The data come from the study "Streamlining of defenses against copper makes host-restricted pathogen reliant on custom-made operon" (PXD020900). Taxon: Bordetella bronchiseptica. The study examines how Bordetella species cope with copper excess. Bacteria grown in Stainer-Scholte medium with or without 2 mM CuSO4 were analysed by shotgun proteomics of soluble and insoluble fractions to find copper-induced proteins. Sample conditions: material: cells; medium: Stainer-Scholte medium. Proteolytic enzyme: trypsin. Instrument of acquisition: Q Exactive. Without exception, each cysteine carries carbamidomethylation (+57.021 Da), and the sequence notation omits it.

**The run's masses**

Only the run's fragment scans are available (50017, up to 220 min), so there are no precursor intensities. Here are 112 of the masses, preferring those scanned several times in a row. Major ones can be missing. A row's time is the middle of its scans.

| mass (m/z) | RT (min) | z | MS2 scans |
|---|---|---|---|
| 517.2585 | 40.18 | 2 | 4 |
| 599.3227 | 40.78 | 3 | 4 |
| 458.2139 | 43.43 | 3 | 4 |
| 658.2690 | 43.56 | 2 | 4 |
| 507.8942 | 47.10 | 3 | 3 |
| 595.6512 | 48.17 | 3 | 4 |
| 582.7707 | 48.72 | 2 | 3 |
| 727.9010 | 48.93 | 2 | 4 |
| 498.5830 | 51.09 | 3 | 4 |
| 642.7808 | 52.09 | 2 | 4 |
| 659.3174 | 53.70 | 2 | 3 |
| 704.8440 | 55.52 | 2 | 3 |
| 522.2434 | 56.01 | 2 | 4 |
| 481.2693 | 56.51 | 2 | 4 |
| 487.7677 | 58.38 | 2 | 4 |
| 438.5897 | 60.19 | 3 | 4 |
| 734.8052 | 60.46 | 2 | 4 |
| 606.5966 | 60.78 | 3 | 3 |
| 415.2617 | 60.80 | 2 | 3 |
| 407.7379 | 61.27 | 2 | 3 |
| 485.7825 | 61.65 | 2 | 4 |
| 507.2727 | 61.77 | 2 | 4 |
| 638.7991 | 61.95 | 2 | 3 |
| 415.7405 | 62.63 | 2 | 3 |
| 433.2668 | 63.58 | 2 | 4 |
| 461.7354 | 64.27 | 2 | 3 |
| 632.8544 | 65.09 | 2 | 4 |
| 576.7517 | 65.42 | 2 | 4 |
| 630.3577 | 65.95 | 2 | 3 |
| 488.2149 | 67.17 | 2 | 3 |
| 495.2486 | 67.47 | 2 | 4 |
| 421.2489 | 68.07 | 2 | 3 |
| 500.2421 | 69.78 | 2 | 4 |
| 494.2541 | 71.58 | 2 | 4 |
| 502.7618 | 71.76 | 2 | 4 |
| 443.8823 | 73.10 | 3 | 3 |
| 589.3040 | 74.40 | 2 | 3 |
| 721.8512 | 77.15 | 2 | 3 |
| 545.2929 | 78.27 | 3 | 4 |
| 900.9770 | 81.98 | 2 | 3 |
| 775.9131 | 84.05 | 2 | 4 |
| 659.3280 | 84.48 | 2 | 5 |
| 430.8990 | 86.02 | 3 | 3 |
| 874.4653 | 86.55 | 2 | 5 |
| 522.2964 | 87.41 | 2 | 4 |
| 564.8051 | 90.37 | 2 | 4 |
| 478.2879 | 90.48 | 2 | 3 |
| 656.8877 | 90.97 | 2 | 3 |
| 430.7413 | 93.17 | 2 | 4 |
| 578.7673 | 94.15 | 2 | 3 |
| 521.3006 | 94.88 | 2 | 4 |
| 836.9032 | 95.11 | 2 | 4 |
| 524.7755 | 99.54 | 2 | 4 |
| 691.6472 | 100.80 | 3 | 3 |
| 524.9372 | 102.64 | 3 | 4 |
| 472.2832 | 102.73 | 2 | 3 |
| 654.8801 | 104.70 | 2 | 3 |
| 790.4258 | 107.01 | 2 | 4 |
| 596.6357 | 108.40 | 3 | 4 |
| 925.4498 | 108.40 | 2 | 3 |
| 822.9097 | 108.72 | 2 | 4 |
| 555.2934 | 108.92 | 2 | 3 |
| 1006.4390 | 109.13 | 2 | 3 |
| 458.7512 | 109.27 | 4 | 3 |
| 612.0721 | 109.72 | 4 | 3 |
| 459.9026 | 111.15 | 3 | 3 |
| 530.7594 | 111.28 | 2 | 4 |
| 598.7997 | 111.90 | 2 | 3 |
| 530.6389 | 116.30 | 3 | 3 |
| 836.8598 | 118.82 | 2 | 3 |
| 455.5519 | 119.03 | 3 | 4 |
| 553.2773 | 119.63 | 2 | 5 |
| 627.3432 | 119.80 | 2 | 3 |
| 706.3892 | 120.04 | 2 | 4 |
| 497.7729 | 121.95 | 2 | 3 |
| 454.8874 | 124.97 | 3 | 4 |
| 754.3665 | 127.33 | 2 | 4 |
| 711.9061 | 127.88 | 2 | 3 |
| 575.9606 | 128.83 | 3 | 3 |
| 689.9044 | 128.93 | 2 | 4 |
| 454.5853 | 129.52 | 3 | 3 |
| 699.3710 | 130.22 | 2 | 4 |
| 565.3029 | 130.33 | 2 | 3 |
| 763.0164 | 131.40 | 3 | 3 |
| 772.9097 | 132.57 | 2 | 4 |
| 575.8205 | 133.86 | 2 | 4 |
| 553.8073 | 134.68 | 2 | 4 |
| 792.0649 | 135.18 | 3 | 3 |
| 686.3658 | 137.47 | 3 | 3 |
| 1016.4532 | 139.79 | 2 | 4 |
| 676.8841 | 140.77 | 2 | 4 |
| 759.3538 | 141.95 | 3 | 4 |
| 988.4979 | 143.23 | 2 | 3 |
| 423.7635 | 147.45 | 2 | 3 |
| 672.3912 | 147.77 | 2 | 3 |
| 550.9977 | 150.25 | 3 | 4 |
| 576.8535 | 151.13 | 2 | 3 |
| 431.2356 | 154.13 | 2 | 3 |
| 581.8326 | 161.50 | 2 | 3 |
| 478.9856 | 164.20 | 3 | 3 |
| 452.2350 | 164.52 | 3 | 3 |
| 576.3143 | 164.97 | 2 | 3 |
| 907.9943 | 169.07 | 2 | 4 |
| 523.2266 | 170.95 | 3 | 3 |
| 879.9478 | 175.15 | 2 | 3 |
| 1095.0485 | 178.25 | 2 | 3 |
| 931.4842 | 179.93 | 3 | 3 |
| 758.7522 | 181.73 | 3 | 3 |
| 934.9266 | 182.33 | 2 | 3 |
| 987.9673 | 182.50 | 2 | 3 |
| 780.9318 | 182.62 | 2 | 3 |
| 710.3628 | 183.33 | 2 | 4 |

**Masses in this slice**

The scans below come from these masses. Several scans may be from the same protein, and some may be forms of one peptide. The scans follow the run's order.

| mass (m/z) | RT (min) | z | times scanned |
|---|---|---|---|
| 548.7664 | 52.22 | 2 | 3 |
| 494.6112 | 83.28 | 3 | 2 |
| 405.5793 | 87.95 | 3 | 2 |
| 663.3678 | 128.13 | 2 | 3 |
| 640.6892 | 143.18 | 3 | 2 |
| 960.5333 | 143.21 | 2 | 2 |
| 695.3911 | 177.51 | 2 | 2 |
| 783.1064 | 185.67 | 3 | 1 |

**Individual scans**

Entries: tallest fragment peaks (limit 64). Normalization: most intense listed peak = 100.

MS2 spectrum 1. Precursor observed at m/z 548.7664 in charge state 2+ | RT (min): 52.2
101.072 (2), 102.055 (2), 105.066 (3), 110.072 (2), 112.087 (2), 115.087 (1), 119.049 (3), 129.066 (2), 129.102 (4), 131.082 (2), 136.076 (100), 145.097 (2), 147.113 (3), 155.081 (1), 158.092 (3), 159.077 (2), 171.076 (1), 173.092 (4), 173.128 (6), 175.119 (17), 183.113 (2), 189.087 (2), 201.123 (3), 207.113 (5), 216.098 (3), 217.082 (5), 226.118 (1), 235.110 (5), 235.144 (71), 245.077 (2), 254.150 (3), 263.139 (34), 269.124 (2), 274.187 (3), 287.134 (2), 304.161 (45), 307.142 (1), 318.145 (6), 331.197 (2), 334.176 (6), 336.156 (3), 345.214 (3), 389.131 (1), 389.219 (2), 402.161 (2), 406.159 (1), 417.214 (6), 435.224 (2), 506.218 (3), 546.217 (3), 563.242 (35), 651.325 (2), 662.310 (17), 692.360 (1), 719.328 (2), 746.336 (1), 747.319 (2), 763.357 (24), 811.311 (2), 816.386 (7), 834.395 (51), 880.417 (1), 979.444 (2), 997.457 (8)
Peak annotations:
102.055	imm. E
112.087	imm. R-NH3
136.076	imm. Y
145.097	internal AT-CO
155.081	internal AT-H2O
158.092	y1-NH3
173.092	internal AT
173.128	internal TV-CO
175.119	y1
183.113	internal TV-H2O
201.123	internal TV
207.113	internal YA-CO
217.082	internal DE-CO
235.110	internal YA
235.144	a2
245.077	internal DE
263.139	b2
287.134	y2-NH3
304.161	y2
318.145	internal YAT-H2O
334.176	b3
336.156	internal YAT
389.131	internal GSDE
402.161	y3-NH3
417.214	b4-H2O
435.224	b4
506.218	y4
546.217	y5-NH3
563.242	y5
662.310	y6
746.336	y7-NH3
763.357	y7
816.386	y8-H2O
834.395	y8
979.444	y9-H2O
997.457	y9
ID: VYATVGSDER
Est. probability: 99%
Other contenders: -
Protein: NAD(P)H quinone oxidoreductase, PIG3 family (L490_3660, A0ABR4RL30)

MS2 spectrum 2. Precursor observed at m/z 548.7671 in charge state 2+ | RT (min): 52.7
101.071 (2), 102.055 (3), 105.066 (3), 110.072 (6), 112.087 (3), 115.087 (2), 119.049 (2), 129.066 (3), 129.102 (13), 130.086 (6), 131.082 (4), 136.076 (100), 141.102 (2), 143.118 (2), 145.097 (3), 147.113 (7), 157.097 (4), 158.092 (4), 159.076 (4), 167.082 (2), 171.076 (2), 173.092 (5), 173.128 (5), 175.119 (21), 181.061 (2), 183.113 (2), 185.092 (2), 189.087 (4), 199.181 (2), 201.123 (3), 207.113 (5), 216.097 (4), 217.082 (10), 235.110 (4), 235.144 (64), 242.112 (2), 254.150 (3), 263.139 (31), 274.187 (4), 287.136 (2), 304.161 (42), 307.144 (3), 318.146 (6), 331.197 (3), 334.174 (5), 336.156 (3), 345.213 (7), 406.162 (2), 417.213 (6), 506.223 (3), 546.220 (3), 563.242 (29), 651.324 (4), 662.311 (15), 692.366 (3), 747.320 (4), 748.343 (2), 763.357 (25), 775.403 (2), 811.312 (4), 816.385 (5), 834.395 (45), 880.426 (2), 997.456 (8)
Same precursor as scan 1. The peaks in common include that scan's y1, y2, y4, y5, y6, y7, y8 and y9.
Peak annotations:
102.055	imm. E
112.087	imm. R-NH3
129.102	internal VG-CO
136.076	imm. Y
145.097	internal AT-CO
157.097	internal VG
158.092	y1-NH3
173.092	internal AT
173.128	internal TV-CO
175.119	y1
183.113	internal TV-H2O
201.123	internal TV
235.144	a2
263.139	b2
287.136	y2-NH3
304.161	y2
318.146	internal YAT-H2O
334.174	b3
336.156	internal YAT
417.213	b4-H2O
506.223	y4
546.220	y5-NH3
563.242	y5
662.311	y6
763.357	y7
816.385	y8-H2O
834.395	y8
997.456	y9
ID: VYATVGSDER
Est. probability: 99%
Other contenders: -
Protein: NAD(P)H quinone oxidoreductase, PIG3 family (L490_3660, A0ABR4RL30)

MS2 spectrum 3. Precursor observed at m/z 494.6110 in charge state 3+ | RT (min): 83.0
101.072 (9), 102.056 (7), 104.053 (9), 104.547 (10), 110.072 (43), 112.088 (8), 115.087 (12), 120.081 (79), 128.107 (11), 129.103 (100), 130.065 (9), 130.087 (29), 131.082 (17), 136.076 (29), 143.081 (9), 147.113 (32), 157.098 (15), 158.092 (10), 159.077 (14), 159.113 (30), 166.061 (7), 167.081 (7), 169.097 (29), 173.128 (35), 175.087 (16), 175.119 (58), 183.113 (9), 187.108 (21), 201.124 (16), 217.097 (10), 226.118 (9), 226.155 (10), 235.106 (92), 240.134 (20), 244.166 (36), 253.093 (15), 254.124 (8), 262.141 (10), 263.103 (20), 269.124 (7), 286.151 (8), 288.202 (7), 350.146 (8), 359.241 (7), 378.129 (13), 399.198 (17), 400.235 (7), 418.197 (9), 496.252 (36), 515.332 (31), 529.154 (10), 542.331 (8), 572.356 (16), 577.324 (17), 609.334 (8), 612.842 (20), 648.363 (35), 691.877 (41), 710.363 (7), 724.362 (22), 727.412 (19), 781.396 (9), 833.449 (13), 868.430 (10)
Peak annotations:
101.072	imm. Q
112.088	imm. R-NH3
158.092	y1-NH3
159.113	a2
169.097	b2-H2O
175.119	y1
187.108	b2
240.134	b3-H2O
286.151	y2-NH3
515.332	y4
577.324	y10++
612.842	y11++
648.363	y12++
691.877	y13++
727.412	y6
ID: VSAAGVNRPDVLQR
Est. probability: 99%
Other contenders: -
Protein: NAD(P)H quinone oxidoreductase, PIG3 family (L490_3660, A0ABR4RL30)

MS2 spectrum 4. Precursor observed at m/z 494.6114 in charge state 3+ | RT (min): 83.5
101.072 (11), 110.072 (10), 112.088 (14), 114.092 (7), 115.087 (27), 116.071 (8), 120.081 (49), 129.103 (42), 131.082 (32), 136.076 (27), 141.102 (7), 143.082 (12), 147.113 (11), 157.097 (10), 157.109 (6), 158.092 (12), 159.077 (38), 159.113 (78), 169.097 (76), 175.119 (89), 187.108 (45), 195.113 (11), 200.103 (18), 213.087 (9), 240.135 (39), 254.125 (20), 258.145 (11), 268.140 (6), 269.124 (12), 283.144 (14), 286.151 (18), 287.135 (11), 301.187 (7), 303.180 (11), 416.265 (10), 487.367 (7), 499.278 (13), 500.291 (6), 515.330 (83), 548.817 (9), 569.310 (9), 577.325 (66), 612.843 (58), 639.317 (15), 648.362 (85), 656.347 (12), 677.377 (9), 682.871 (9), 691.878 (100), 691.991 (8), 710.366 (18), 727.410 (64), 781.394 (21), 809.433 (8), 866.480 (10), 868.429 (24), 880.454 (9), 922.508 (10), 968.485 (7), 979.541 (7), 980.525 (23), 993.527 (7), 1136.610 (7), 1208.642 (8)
The same precursor as scan 3. The peaks in common include that scan's b2, y1, y4, y6, y10++, y11++, y12++ and y13++.
Peak annotations:
101.072	imm. Q
112.088	imm. R-NH3
115.087	internal AA-CO
129.103	internal GV-CO
131.082	internal SA-CO
143.082	internal AA
157.097	internal GV
157.109	y1-H2O
158.092	y1-NH3
159.077	internal SA
159.113	a2
169.097	b2-H2O
175.119	y1
187.108	b2
200.103	internal AAG
213.087	internal PD
240.135	b3-H2O
258.145	b3
286.151	y2-NH3
287.135	internal SAAG
303.180	y2
416.265	y3
499.278	y8++
515.330	y4
548.817	y9++
577.325	y10++
612.843	y11++
648.362	y12++
682.871	y13-H2O++
691.878	y13++
727.410	y6
866.480	y7-NH3
979.541	y8-H2O
980.525	y8-NH3
1136.610	y10-NH3
ID: VSAAGVNRPDVLQR
Est. probability: 99%
Other contenders: -
Protein: NAD(P)H quinone oxidoreductase, PIG3 family (L490_3660, A0ABR4RL30)

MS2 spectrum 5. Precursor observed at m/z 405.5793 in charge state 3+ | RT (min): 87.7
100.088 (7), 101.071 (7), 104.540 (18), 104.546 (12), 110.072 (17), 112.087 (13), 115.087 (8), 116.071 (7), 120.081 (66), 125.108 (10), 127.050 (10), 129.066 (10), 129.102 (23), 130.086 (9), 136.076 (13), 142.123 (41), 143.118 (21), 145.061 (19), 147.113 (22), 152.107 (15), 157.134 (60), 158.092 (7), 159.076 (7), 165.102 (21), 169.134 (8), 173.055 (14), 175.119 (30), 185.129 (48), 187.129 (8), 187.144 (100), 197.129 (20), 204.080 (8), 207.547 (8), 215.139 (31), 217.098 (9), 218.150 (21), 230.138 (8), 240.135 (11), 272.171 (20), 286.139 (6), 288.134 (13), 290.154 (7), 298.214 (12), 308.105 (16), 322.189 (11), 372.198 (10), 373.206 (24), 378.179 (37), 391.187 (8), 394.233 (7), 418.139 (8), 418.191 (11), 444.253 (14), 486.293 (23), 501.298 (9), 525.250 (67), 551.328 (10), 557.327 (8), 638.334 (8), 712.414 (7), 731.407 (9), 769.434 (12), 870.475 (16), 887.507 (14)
Peak annotations:
112.087	imm. R-NH3
158.092	y1-NH3
175.119	y1
187.144	a2
197.129	b2-H2O
215.139	b2
272.171	y2
373.206	internal TITG
444.253	y8++
486.293	b5
551.328	y10++
712.414	y6-NH3
870.475	y8-NH3
887.507	y8
ID: LTITGSTLRPR
Est. probability: 95%
Other contenders: -
Protein: NAD(P)H quinone oxidoreductase, PIG3 family (L490_3660, A0ABR4RL30)

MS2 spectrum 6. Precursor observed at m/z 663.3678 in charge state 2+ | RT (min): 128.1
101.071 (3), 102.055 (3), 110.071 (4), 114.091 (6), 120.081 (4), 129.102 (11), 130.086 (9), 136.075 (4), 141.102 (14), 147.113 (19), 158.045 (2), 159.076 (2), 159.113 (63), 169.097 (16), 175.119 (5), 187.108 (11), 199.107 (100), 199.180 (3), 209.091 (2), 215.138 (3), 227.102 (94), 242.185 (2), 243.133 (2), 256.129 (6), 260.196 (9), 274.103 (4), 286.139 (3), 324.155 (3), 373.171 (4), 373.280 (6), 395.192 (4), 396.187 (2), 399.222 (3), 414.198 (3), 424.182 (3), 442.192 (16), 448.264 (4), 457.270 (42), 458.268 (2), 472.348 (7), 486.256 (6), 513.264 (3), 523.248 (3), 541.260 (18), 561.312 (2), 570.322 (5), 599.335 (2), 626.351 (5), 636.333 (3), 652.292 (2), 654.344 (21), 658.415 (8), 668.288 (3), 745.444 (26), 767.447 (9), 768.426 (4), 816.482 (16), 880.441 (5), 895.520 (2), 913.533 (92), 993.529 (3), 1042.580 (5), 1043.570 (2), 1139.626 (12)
Peak annotations:
102.055	imm. E
129.102	y1-H2O
130.086	y1-NH3
147.113	y1
159.076	internal AS
159.113	a2
169.097	b2-H2O
187.108	b2
199.107	internal PE-CO
209.091	internal PE-H2O
227.102	internal PE
242.185	y2-H2O
256.129	internal PAS
260.196	y2
274.103	internal SGE
286.139	internal GEV
324.155	internal PEP
373.171	internal SGEV
373.280	y3
395.192	b4-H2O
399.222	internal GEVL
442.192	internal PASGE
448.264	y9-H2O++
457.270	y9++
472.348	y4
541.260	internal PASGEV
561.312	y11-H2O++
570.322	y11++
658.415	y6
745.444	y7
816.482	y8
895.520	y9-H2O
913.533	y9
1042.580	y10
1139.626	y11
ID: SVPEPASGEVLIK
Est. probability: 99%
Other contenders: -
Protein: NAD(P)H quinone oxidoreductase, PIG3 family (L490_3660, A0ABR4RL30)

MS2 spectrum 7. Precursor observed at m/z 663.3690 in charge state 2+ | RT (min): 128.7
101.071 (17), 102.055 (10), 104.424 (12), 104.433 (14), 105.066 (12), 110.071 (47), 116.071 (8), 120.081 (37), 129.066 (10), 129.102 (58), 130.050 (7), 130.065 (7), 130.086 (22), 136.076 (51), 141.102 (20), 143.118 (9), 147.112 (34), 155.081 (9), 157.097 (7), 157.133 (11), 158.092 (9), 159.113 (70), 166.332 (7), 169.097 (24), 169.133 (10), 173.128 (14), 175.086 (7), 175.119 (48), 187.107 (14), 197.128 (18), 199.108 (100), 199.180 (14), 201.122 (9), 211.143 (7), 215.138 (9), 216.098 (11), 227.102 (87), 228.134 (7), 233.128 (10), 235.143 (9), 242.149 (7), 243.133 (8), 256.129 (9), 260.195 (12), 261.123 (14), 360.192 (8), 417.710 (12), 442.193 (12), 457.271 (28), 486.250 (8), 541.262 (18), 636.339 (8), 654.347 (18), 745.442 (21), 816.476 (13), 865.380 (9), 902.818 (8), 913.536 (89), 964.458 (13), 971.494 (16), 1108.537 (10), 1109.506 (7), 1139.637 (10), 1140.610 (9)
The same precursor as scan 6. Recurring here: scan 6's b2, y1, y2, y7, y8, y9, y9++ and y11.
Peak annotations:
102.055	imm. E
129.102	y1-H2O
130.086	y1-NH3
147.112	y1
159.113	a2
169.097	b2-H2O
187.107	b2
216.098	internal ASG
256.129	internal PAS
260.195	y2
442.193	internal PASGE
457.271	y9++
541.262	internal PASGEV
745.442	y7
816.476	y8
913.536	y9
1139.637	y11
ID: SVPEPASGEVLIK
Est. probability: 99%
Other contenders: -
Protein: NAD(P)H quinone oxidoreductase, PIG3 family (L490_3660, A0ABR4RL30)

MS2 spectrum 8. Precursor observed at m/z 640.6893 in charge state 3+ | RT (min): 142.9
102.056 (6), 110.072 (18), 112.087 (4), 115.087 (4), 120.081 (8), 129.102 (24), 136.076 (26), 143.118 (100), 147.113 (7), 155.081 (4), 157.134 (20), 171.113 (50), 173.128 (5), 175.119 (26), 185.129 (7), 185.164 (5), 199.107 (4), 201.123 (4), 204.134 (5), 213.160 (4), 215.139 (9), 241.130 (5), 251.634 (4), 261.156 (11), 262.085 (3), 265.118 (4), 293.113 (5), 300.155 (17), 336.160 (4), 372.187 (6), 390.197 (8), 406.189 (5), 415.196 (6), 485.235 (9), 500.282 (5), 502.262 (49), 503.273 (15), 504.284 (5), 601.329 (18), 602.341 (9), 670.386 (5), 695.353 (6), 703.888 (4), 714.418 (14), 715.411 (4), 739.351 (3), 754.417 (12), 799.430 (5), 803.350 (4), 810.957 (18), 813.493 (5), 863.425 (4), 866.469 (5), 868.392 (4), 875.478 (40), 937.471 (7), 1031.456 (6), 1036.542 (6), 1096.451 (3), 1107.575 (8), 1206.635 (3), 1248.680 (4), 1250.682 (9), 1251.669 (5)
Peak annotations:
102.056	imm. E
112.087	imm. R-NH3
143.118	a2
155.081	internal PG
171.113	b2
175.119	y1
185.164	internal VL-CO
199.107	internal PT
213.160	internal VL
215.139	internal IT
251.634	y4++
300.155	b3
485.235	y4-NH3
500.282	internal EITR
502.262	y4
601.329	y5
670.386	b6
703.888	y13++
714.418	y6
754.417	y14++
810.957	y15++
813.493	y7
866.469	y16-H2O++
875.478	y16++
1107.575	b11
1206.635	b12
1250.682	y12
ID: AVEITRPGGPEVLVPTER
Est. probability: 99%
Other contenders: -
Protein: NAD(P)H quinone oxidoreductase, PIG3 family (L490_3660, A0ABR4RL30)

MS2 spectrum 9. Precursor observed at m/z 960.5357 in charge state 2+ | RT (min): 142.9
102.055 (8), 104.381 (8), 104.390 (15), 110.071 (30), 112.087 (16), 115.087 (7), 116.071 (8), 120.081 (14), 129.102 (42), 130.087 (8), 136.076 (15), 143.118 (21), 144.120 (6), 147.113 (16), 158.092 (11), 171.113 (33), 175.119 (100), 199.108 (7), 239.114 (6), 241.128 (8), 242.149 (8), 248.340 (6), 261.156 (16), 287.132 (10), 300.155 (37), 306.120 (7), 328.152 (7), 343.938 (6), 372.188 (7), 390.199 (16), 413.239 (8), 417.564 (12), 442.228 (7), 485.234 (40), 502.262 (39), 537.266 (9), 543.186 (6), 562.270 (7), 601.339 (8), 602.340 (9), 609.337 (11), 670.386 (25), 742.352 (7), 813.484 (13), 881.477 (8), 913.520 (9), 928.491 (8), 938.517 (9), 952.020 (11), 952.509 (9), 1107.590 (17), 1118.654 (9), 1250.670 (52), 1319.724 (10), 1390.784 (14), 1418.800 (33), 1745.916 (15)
Same neutral mass as scan 8, in a different charge state and at about the same time. Shared peaks include scan 8's b3, b6, b11, y1, y4, y5, y7 and y12.
Peak annotations:
102.055	imm. E
112.087	imm. R-NH3
143.118	a2
144.120	a2 isotope
158.092	y1-NH3
171.113	b2
175.119	y1
199.108	internal PT
287.132	y2-NH3
300.155	b3
328.152	internal PTE
413.239	b4
485.234	y4-NH3
502.262	y4
537.266	internal PGGPEV
601.339	y5
670.386	b6
813.484	y7
881.477	b9
952.020	precursor-NH3++
1107.590	b11
1250.670	y12
1319.724	b13
1418.800	b14
1745.916	b17
ID: AVEITRPGGPEVLVPTER
Est. probability: 99%
Other contenders: -
Protein: NAD(P)H quinone oxidoreductase, PIG3 family (L490_3660, A0ABR4RL30)

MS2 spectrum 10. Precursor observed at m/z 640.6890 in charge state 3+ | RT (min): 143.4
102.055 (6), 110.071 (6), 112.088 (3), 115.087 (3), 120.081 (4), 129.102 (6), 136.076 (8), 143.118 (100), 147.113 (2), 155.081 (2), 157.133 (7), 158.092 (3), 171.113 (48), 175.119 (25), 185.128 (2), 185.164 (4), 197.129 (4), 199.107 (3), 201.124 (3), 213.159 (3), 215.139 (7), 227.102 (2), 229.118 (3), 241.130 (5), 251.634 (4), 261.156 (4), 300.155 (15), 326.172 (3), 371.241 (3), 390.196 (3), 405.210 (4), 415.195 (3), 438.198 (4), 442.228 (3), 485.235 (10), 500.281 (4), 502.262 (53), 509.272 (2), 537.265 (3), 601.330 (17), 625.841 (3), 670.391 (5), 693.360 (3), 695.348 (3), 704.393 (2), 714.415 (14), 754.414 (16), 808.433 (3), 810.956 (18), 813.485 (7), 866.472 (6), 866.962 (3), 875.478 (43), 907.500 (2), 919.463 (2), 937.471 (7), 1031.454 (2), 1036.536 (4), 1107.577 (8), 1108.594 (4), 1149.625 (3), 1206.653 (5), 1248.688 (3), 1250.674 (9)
The same precursor as scan 8. Shared peaks include scan 8's y4++, y5, y6, y7, y12, y14++, y15++ and y16++.
Peak annotations:
102.055	imm. E
112.088	imm. R-NH3
143.118	a2
155.081	internal PG
158.092	y1-NH3
171.113	b2
175.119	y1
185.164	internal VL-CO
197.129	internal VP
199.107	internal PT
201.124	internal VE-CO
213.159	internal VL
215.139	internal IT
227.102	internal PE
229.118	internal VE
251.634	y4++
300.155	b3
326.172	internal PEV
371.241	internal ITR
405.210	y3
438.198	internal PGGPE
485.235	y4-NH3
500.281	internal EITR
502.262	y4
537.265	internal PGGPEV
601.330	y5
625.841	y12++
670.391	b6
714.415	y6
754.414	y14++
810.956	y15++
813.485	y7
866.472	y16-H2O++
866.962	y16-NH3++
875.478	y16++
1107.577	b11
1206.653	b12
1250.674	y12
ID: AVEITRPGGPEVLVPTER
Est. probability: 99%
Other contenders: -
Protein: NAD(P)H quinone oxidoreductase, PIG3 family (L490_3660, A0ABR4RL30)

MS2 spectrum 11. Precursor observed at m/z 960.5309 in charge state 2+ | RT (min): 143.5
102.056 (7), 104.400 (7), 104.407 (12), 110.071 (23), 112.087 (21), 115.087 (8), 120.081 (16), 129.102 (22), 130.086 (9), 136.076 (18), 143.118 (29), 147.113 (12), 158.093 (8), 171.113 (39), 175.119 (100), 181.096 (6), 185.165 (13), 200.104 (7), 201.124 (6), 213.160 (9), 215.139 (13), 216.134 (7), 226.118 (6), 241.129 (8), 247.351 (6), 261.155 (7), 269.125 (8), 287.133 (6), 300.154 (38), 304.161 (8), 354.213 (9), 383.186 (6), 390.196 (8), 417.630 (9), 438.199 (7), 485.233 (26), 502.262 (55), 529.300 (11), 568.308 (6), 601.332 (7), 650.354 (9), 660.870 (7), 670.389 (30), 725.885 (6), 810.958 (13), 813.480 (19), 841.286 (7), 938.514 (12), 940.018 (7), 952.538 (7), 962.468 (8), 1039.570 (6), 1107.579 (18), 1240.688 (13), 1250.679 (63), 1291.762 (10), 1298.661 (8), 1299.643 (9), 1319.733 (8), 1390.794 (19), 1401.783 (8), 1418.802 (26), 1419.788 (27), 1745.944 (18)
The same neutral mass as scan 8, in a different charge state. The peaks in common include that scan's b6, b11, y1, y4, y5, y7, y12 and y15++.
Peak annotations:
102.056	imm. E
112.087	imm. R-NH3
143.118	a2
158.093	y1-NH3
171.113	b2
175.119	y1
185.165	internal VL-CO
213.160	internal VL
215.139	internal IT
287.133	y2-NH3
300.154	b3
304.161	y2
438.199	internal PGGPE
485.233	y4-NH3
502.262	y4
568.308	y11-H2O++
601.332	y5
670.389	b6
810.958	y15++
813.480	y7
1039.570	y9
1107.579	b11
1250.679	y12
1319.733	b13
1401.783	b14-NH3
1418.802	b14
1745.944	b17
ID: AVEITRPGGPEVLVPTER
Est. probability: 99%
Other contenders: -
Protein: NAD(P)H quinone oxidoreductase, PIG3 family (L490_3660, A0ABR4RL30)

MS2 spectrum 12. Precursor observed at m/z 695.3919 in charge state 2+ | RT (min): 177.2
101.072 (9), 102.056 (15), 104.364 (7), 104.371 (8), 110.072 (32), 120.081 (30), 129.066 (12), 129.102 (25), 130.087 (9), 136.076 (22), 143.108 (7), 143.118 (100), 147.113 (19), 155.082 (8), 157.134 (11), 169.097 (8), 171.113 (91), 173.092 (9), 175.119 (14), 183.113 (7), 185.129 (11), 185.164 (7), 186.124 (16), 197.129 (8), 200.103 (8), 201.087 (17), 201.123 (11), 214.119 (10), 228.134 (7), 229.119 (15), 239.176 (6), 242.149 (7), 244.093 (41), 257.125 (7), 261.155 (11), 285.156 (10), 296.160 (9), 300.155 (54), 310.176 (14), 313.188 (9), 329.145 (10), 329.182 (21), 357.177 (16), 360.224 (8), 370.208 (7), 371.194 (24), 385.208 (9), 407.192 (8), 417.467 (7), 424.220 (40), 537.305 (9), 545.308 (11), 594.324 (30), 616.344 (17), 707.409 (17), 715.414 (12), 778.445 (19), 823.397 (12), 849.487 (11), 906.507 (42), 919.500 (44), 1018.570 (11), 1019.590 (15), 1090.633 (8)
Peak annotations:
101.072	internal GA-CO
102.056	imm. E
129.066	internal GA
129.102	y1-H2O
130.087	y1-NH3
136.076	imm. Y
143.118	a2
147.113	y1
157.134	internal AL-CO
171.113	b2
173.092	internal EA-CO
185.129	internal AL
200.103	internal GAA
201.087	internal EA
201.123	internal VE-CO
228.134	internal IN
229.119	internal VE
242.149	internal ALG
285.156	internal GIN
300.155	b3
310.176	y2
313.188	internal ALGA
371.194	b4
407.192	y3-NH3
424.220	y3
537.305	y4
594.324	y5
707.409	y6
778.445	y7
849.487	y8
906.507	y9
1019.590	y10
1090.633	y11
ID: AVEALGAALGINYK
Est. probability: 99%
Other contenders: -
Protein: NAD(P)H quinone oxidoreductase, PIG3 family (L490_3660, A0ABR4RL30)

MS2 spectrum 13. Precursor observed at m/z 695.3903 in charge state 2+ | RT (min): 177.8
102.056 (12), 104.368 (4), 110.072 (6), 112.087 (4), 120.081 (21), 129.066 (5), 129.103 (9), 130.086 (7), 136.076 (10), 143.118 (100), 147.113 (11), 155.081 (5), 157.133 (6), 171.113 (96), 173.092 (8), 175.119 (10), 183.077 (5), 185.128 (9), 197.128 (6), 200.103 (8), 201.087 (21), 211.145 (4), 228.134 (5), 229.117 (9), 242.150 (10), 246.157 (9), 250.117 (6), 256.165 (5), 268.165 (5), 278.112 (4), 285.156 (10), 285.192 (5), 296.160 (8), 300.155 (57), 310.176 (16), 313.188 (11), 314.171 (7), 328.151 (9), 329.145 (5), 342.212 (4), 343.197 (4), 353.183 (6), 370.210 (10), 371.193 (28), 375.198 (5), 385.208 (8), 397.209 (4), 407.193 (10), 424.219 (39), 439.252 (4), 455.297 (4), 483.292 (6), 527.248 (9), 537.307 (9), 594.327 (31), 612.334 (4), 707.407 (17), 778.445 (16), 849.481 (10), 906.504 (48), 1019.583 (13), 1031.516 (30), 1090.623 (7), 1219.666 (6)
The same precursor as scan 12. Recurring here: that scan's y4, y5, y6, y7, y8, y9, y10 and y11.
Peak annotations:
102.056	imm. E
129.066	internal GA
129.103	y1-H2O
130.086	y1-NH3
136.076	imm. Y
143.118	a2
147.113	y1
157.133	internal AL-CO
171.113	b2
173.092	internal EA-CO
183.077	internal EA-H2O
185.128	internal AL
200.103	internal GAA
201.087	internal EA
228.134	internal IN
229.117	internal VE
242.150	internal ALG
250.117	internal NY-CO
256.165	internal AAL
278.112	internal NY
285.156	internal GIN
296.160	internal EAL-H2O
300.155	b3
310.176	y2
313.188	internal ALGA
314.171	internal EAL
343.197	a4
353.183	b4-H2O
371.193	b4
407.193	y3-NH3
424.219	y3
537.307	y4
594.327	y5
612.334	b7
707.407	y6
778.445	y7
849.481	y8
906.504	y9
1019.583	y10
1090.623	y11
1219.666	y12
ID: AVEALGAALGINYK
Est. probability: 99%
Other contenders: -
Protein: NAD(P)H quinone oxidoreductase, PIG3 family (L490_3660, A0ABR4RL30)

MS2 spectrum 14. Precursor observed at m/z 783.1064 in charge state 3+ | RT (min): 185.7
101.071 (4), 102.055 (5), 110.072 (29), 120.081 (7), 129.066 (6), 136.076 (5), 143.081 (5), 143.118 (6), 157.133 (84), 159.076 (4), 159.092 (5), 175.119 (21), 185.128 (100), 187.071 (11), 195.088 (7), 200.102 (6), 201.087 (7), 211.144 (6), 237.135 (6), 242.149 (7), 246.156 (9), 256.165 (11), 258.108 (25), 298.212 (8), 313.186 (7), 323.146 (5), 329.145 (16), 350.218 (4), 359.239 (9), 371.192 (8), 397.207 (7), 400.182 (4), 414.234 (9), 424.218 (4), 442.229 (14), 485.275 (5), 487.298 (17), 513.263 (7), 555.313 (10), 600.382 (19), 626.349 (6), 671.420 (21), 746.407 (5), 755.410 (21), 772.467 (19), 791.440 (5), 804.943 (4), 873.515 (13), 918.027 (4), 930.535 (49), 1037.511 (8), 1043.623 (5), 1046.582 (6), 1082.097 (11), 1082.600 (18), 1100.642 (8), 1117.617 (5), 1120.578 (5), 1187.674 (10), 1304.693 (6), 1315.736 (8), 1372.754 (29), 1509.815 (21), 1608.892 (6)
Peak annotations:
101.071	imm. Q
102.055	imm. E
110.072	imm. H
129.066	internal AG
143.081	internal AA
157.133	a2
159.076	internal AS
175.119	y1
185.128	b2
187.071	internal GE
195.088	internal HG
200.102	internal AAG
201.087	internal EA
237.135	internal VH
242.149	internal IQ
246.156	y2
256.165	b3
258.108	internal AGE
298.212	internal ALL
313.186	b4
323.146	internal HGGA
329.145	internal AAGE
350.218	internal LVH
359.239	y3
371.192	internal GEAL
414.234	a5
424.218	b5-H2O
442.229	b5
485.275	a6
487.298	y4
513.263	b6
600.382	y5
626.349	b7
671.420	y6
746.407	y16-H2O++
755.410	y16++
772.467	y7
804.943	y17++
873.515	y8
918.027	y19++
930.535	y9
1043.623	y10
1046.582	y22++
1082.097	y23++
1082.600	y23++ isotope
1100.642	y11
1117.617	y24++
1187.674	y12
1304.693	b15
1315.736	y14
1372.754	y15
1509.815	y16
1608.892	y17
ID: LAAGEALLVHGGASGIGTTAIQLAR
Est. probability: 99%
Other contenders: -
Protein: NAD(P)H quinone oxidoreductase, PIG3 family (L490_3660, A0ABR4RL30)

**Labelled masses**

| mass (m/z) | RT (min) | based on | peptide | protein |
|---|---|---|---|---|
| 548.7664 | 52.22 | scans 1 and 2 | VYATVGSDER | NAD(P)H quinone oxidoreductase, PIG3 family (A0ABR4RL30) |
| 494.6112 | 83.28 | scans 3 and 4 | VSAAGVNRPDVLQR | NAD(P)H quinone oxidoreductase, PIG3 family (A0ABR4RL30) |
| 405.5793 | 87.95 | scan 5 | LTITGSTLRPR | NAD(P)H quinone oxidoreductase, PIG3 family (A0ABR4RL30) |
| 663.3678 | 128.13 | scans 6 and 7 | SVPEPASGEVLIK | NAD(P)H quinone oxidoreductase, PIG3 family (A0ABR4RL30) |
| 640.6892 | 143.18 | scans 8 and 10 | AVEITRPGGPEVLVPTER | NAD(P)H quinone oxidoreductase, PIG3 family (A0ABR4RL30) |
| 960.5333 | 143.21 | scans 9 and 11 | AVEITRPGGPEVLVPTER | NAD(P)H quinone oxidoreductase, PIG3 family (A0ABR4RL30) |
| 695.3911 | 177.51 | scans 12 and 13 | AVEALGAALGINYK | NAD(P)H quinone oxidoreductase, PIG3 family (A0ABR4RL30) |
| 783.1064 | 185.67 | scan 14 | LAAGEALLVHGGASGIGTTAIQLAR | NAD(P)H quinone oxidoreductase, PIG3 family (A0ABR4RL30) |

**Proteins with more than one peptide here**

- Scans 1, 2, 3, 4, 5, 6, 7, 8, 9, 10, 11, 12, 13 and 14: 7 peptides of NAD(P)H quinone oxidoreductase, PIG3 family (L490_3660, A0ABR4RL30). These scans cover residues 3-47, 137-161, 167-176, 179-192 and 257-267 of its 325 residues.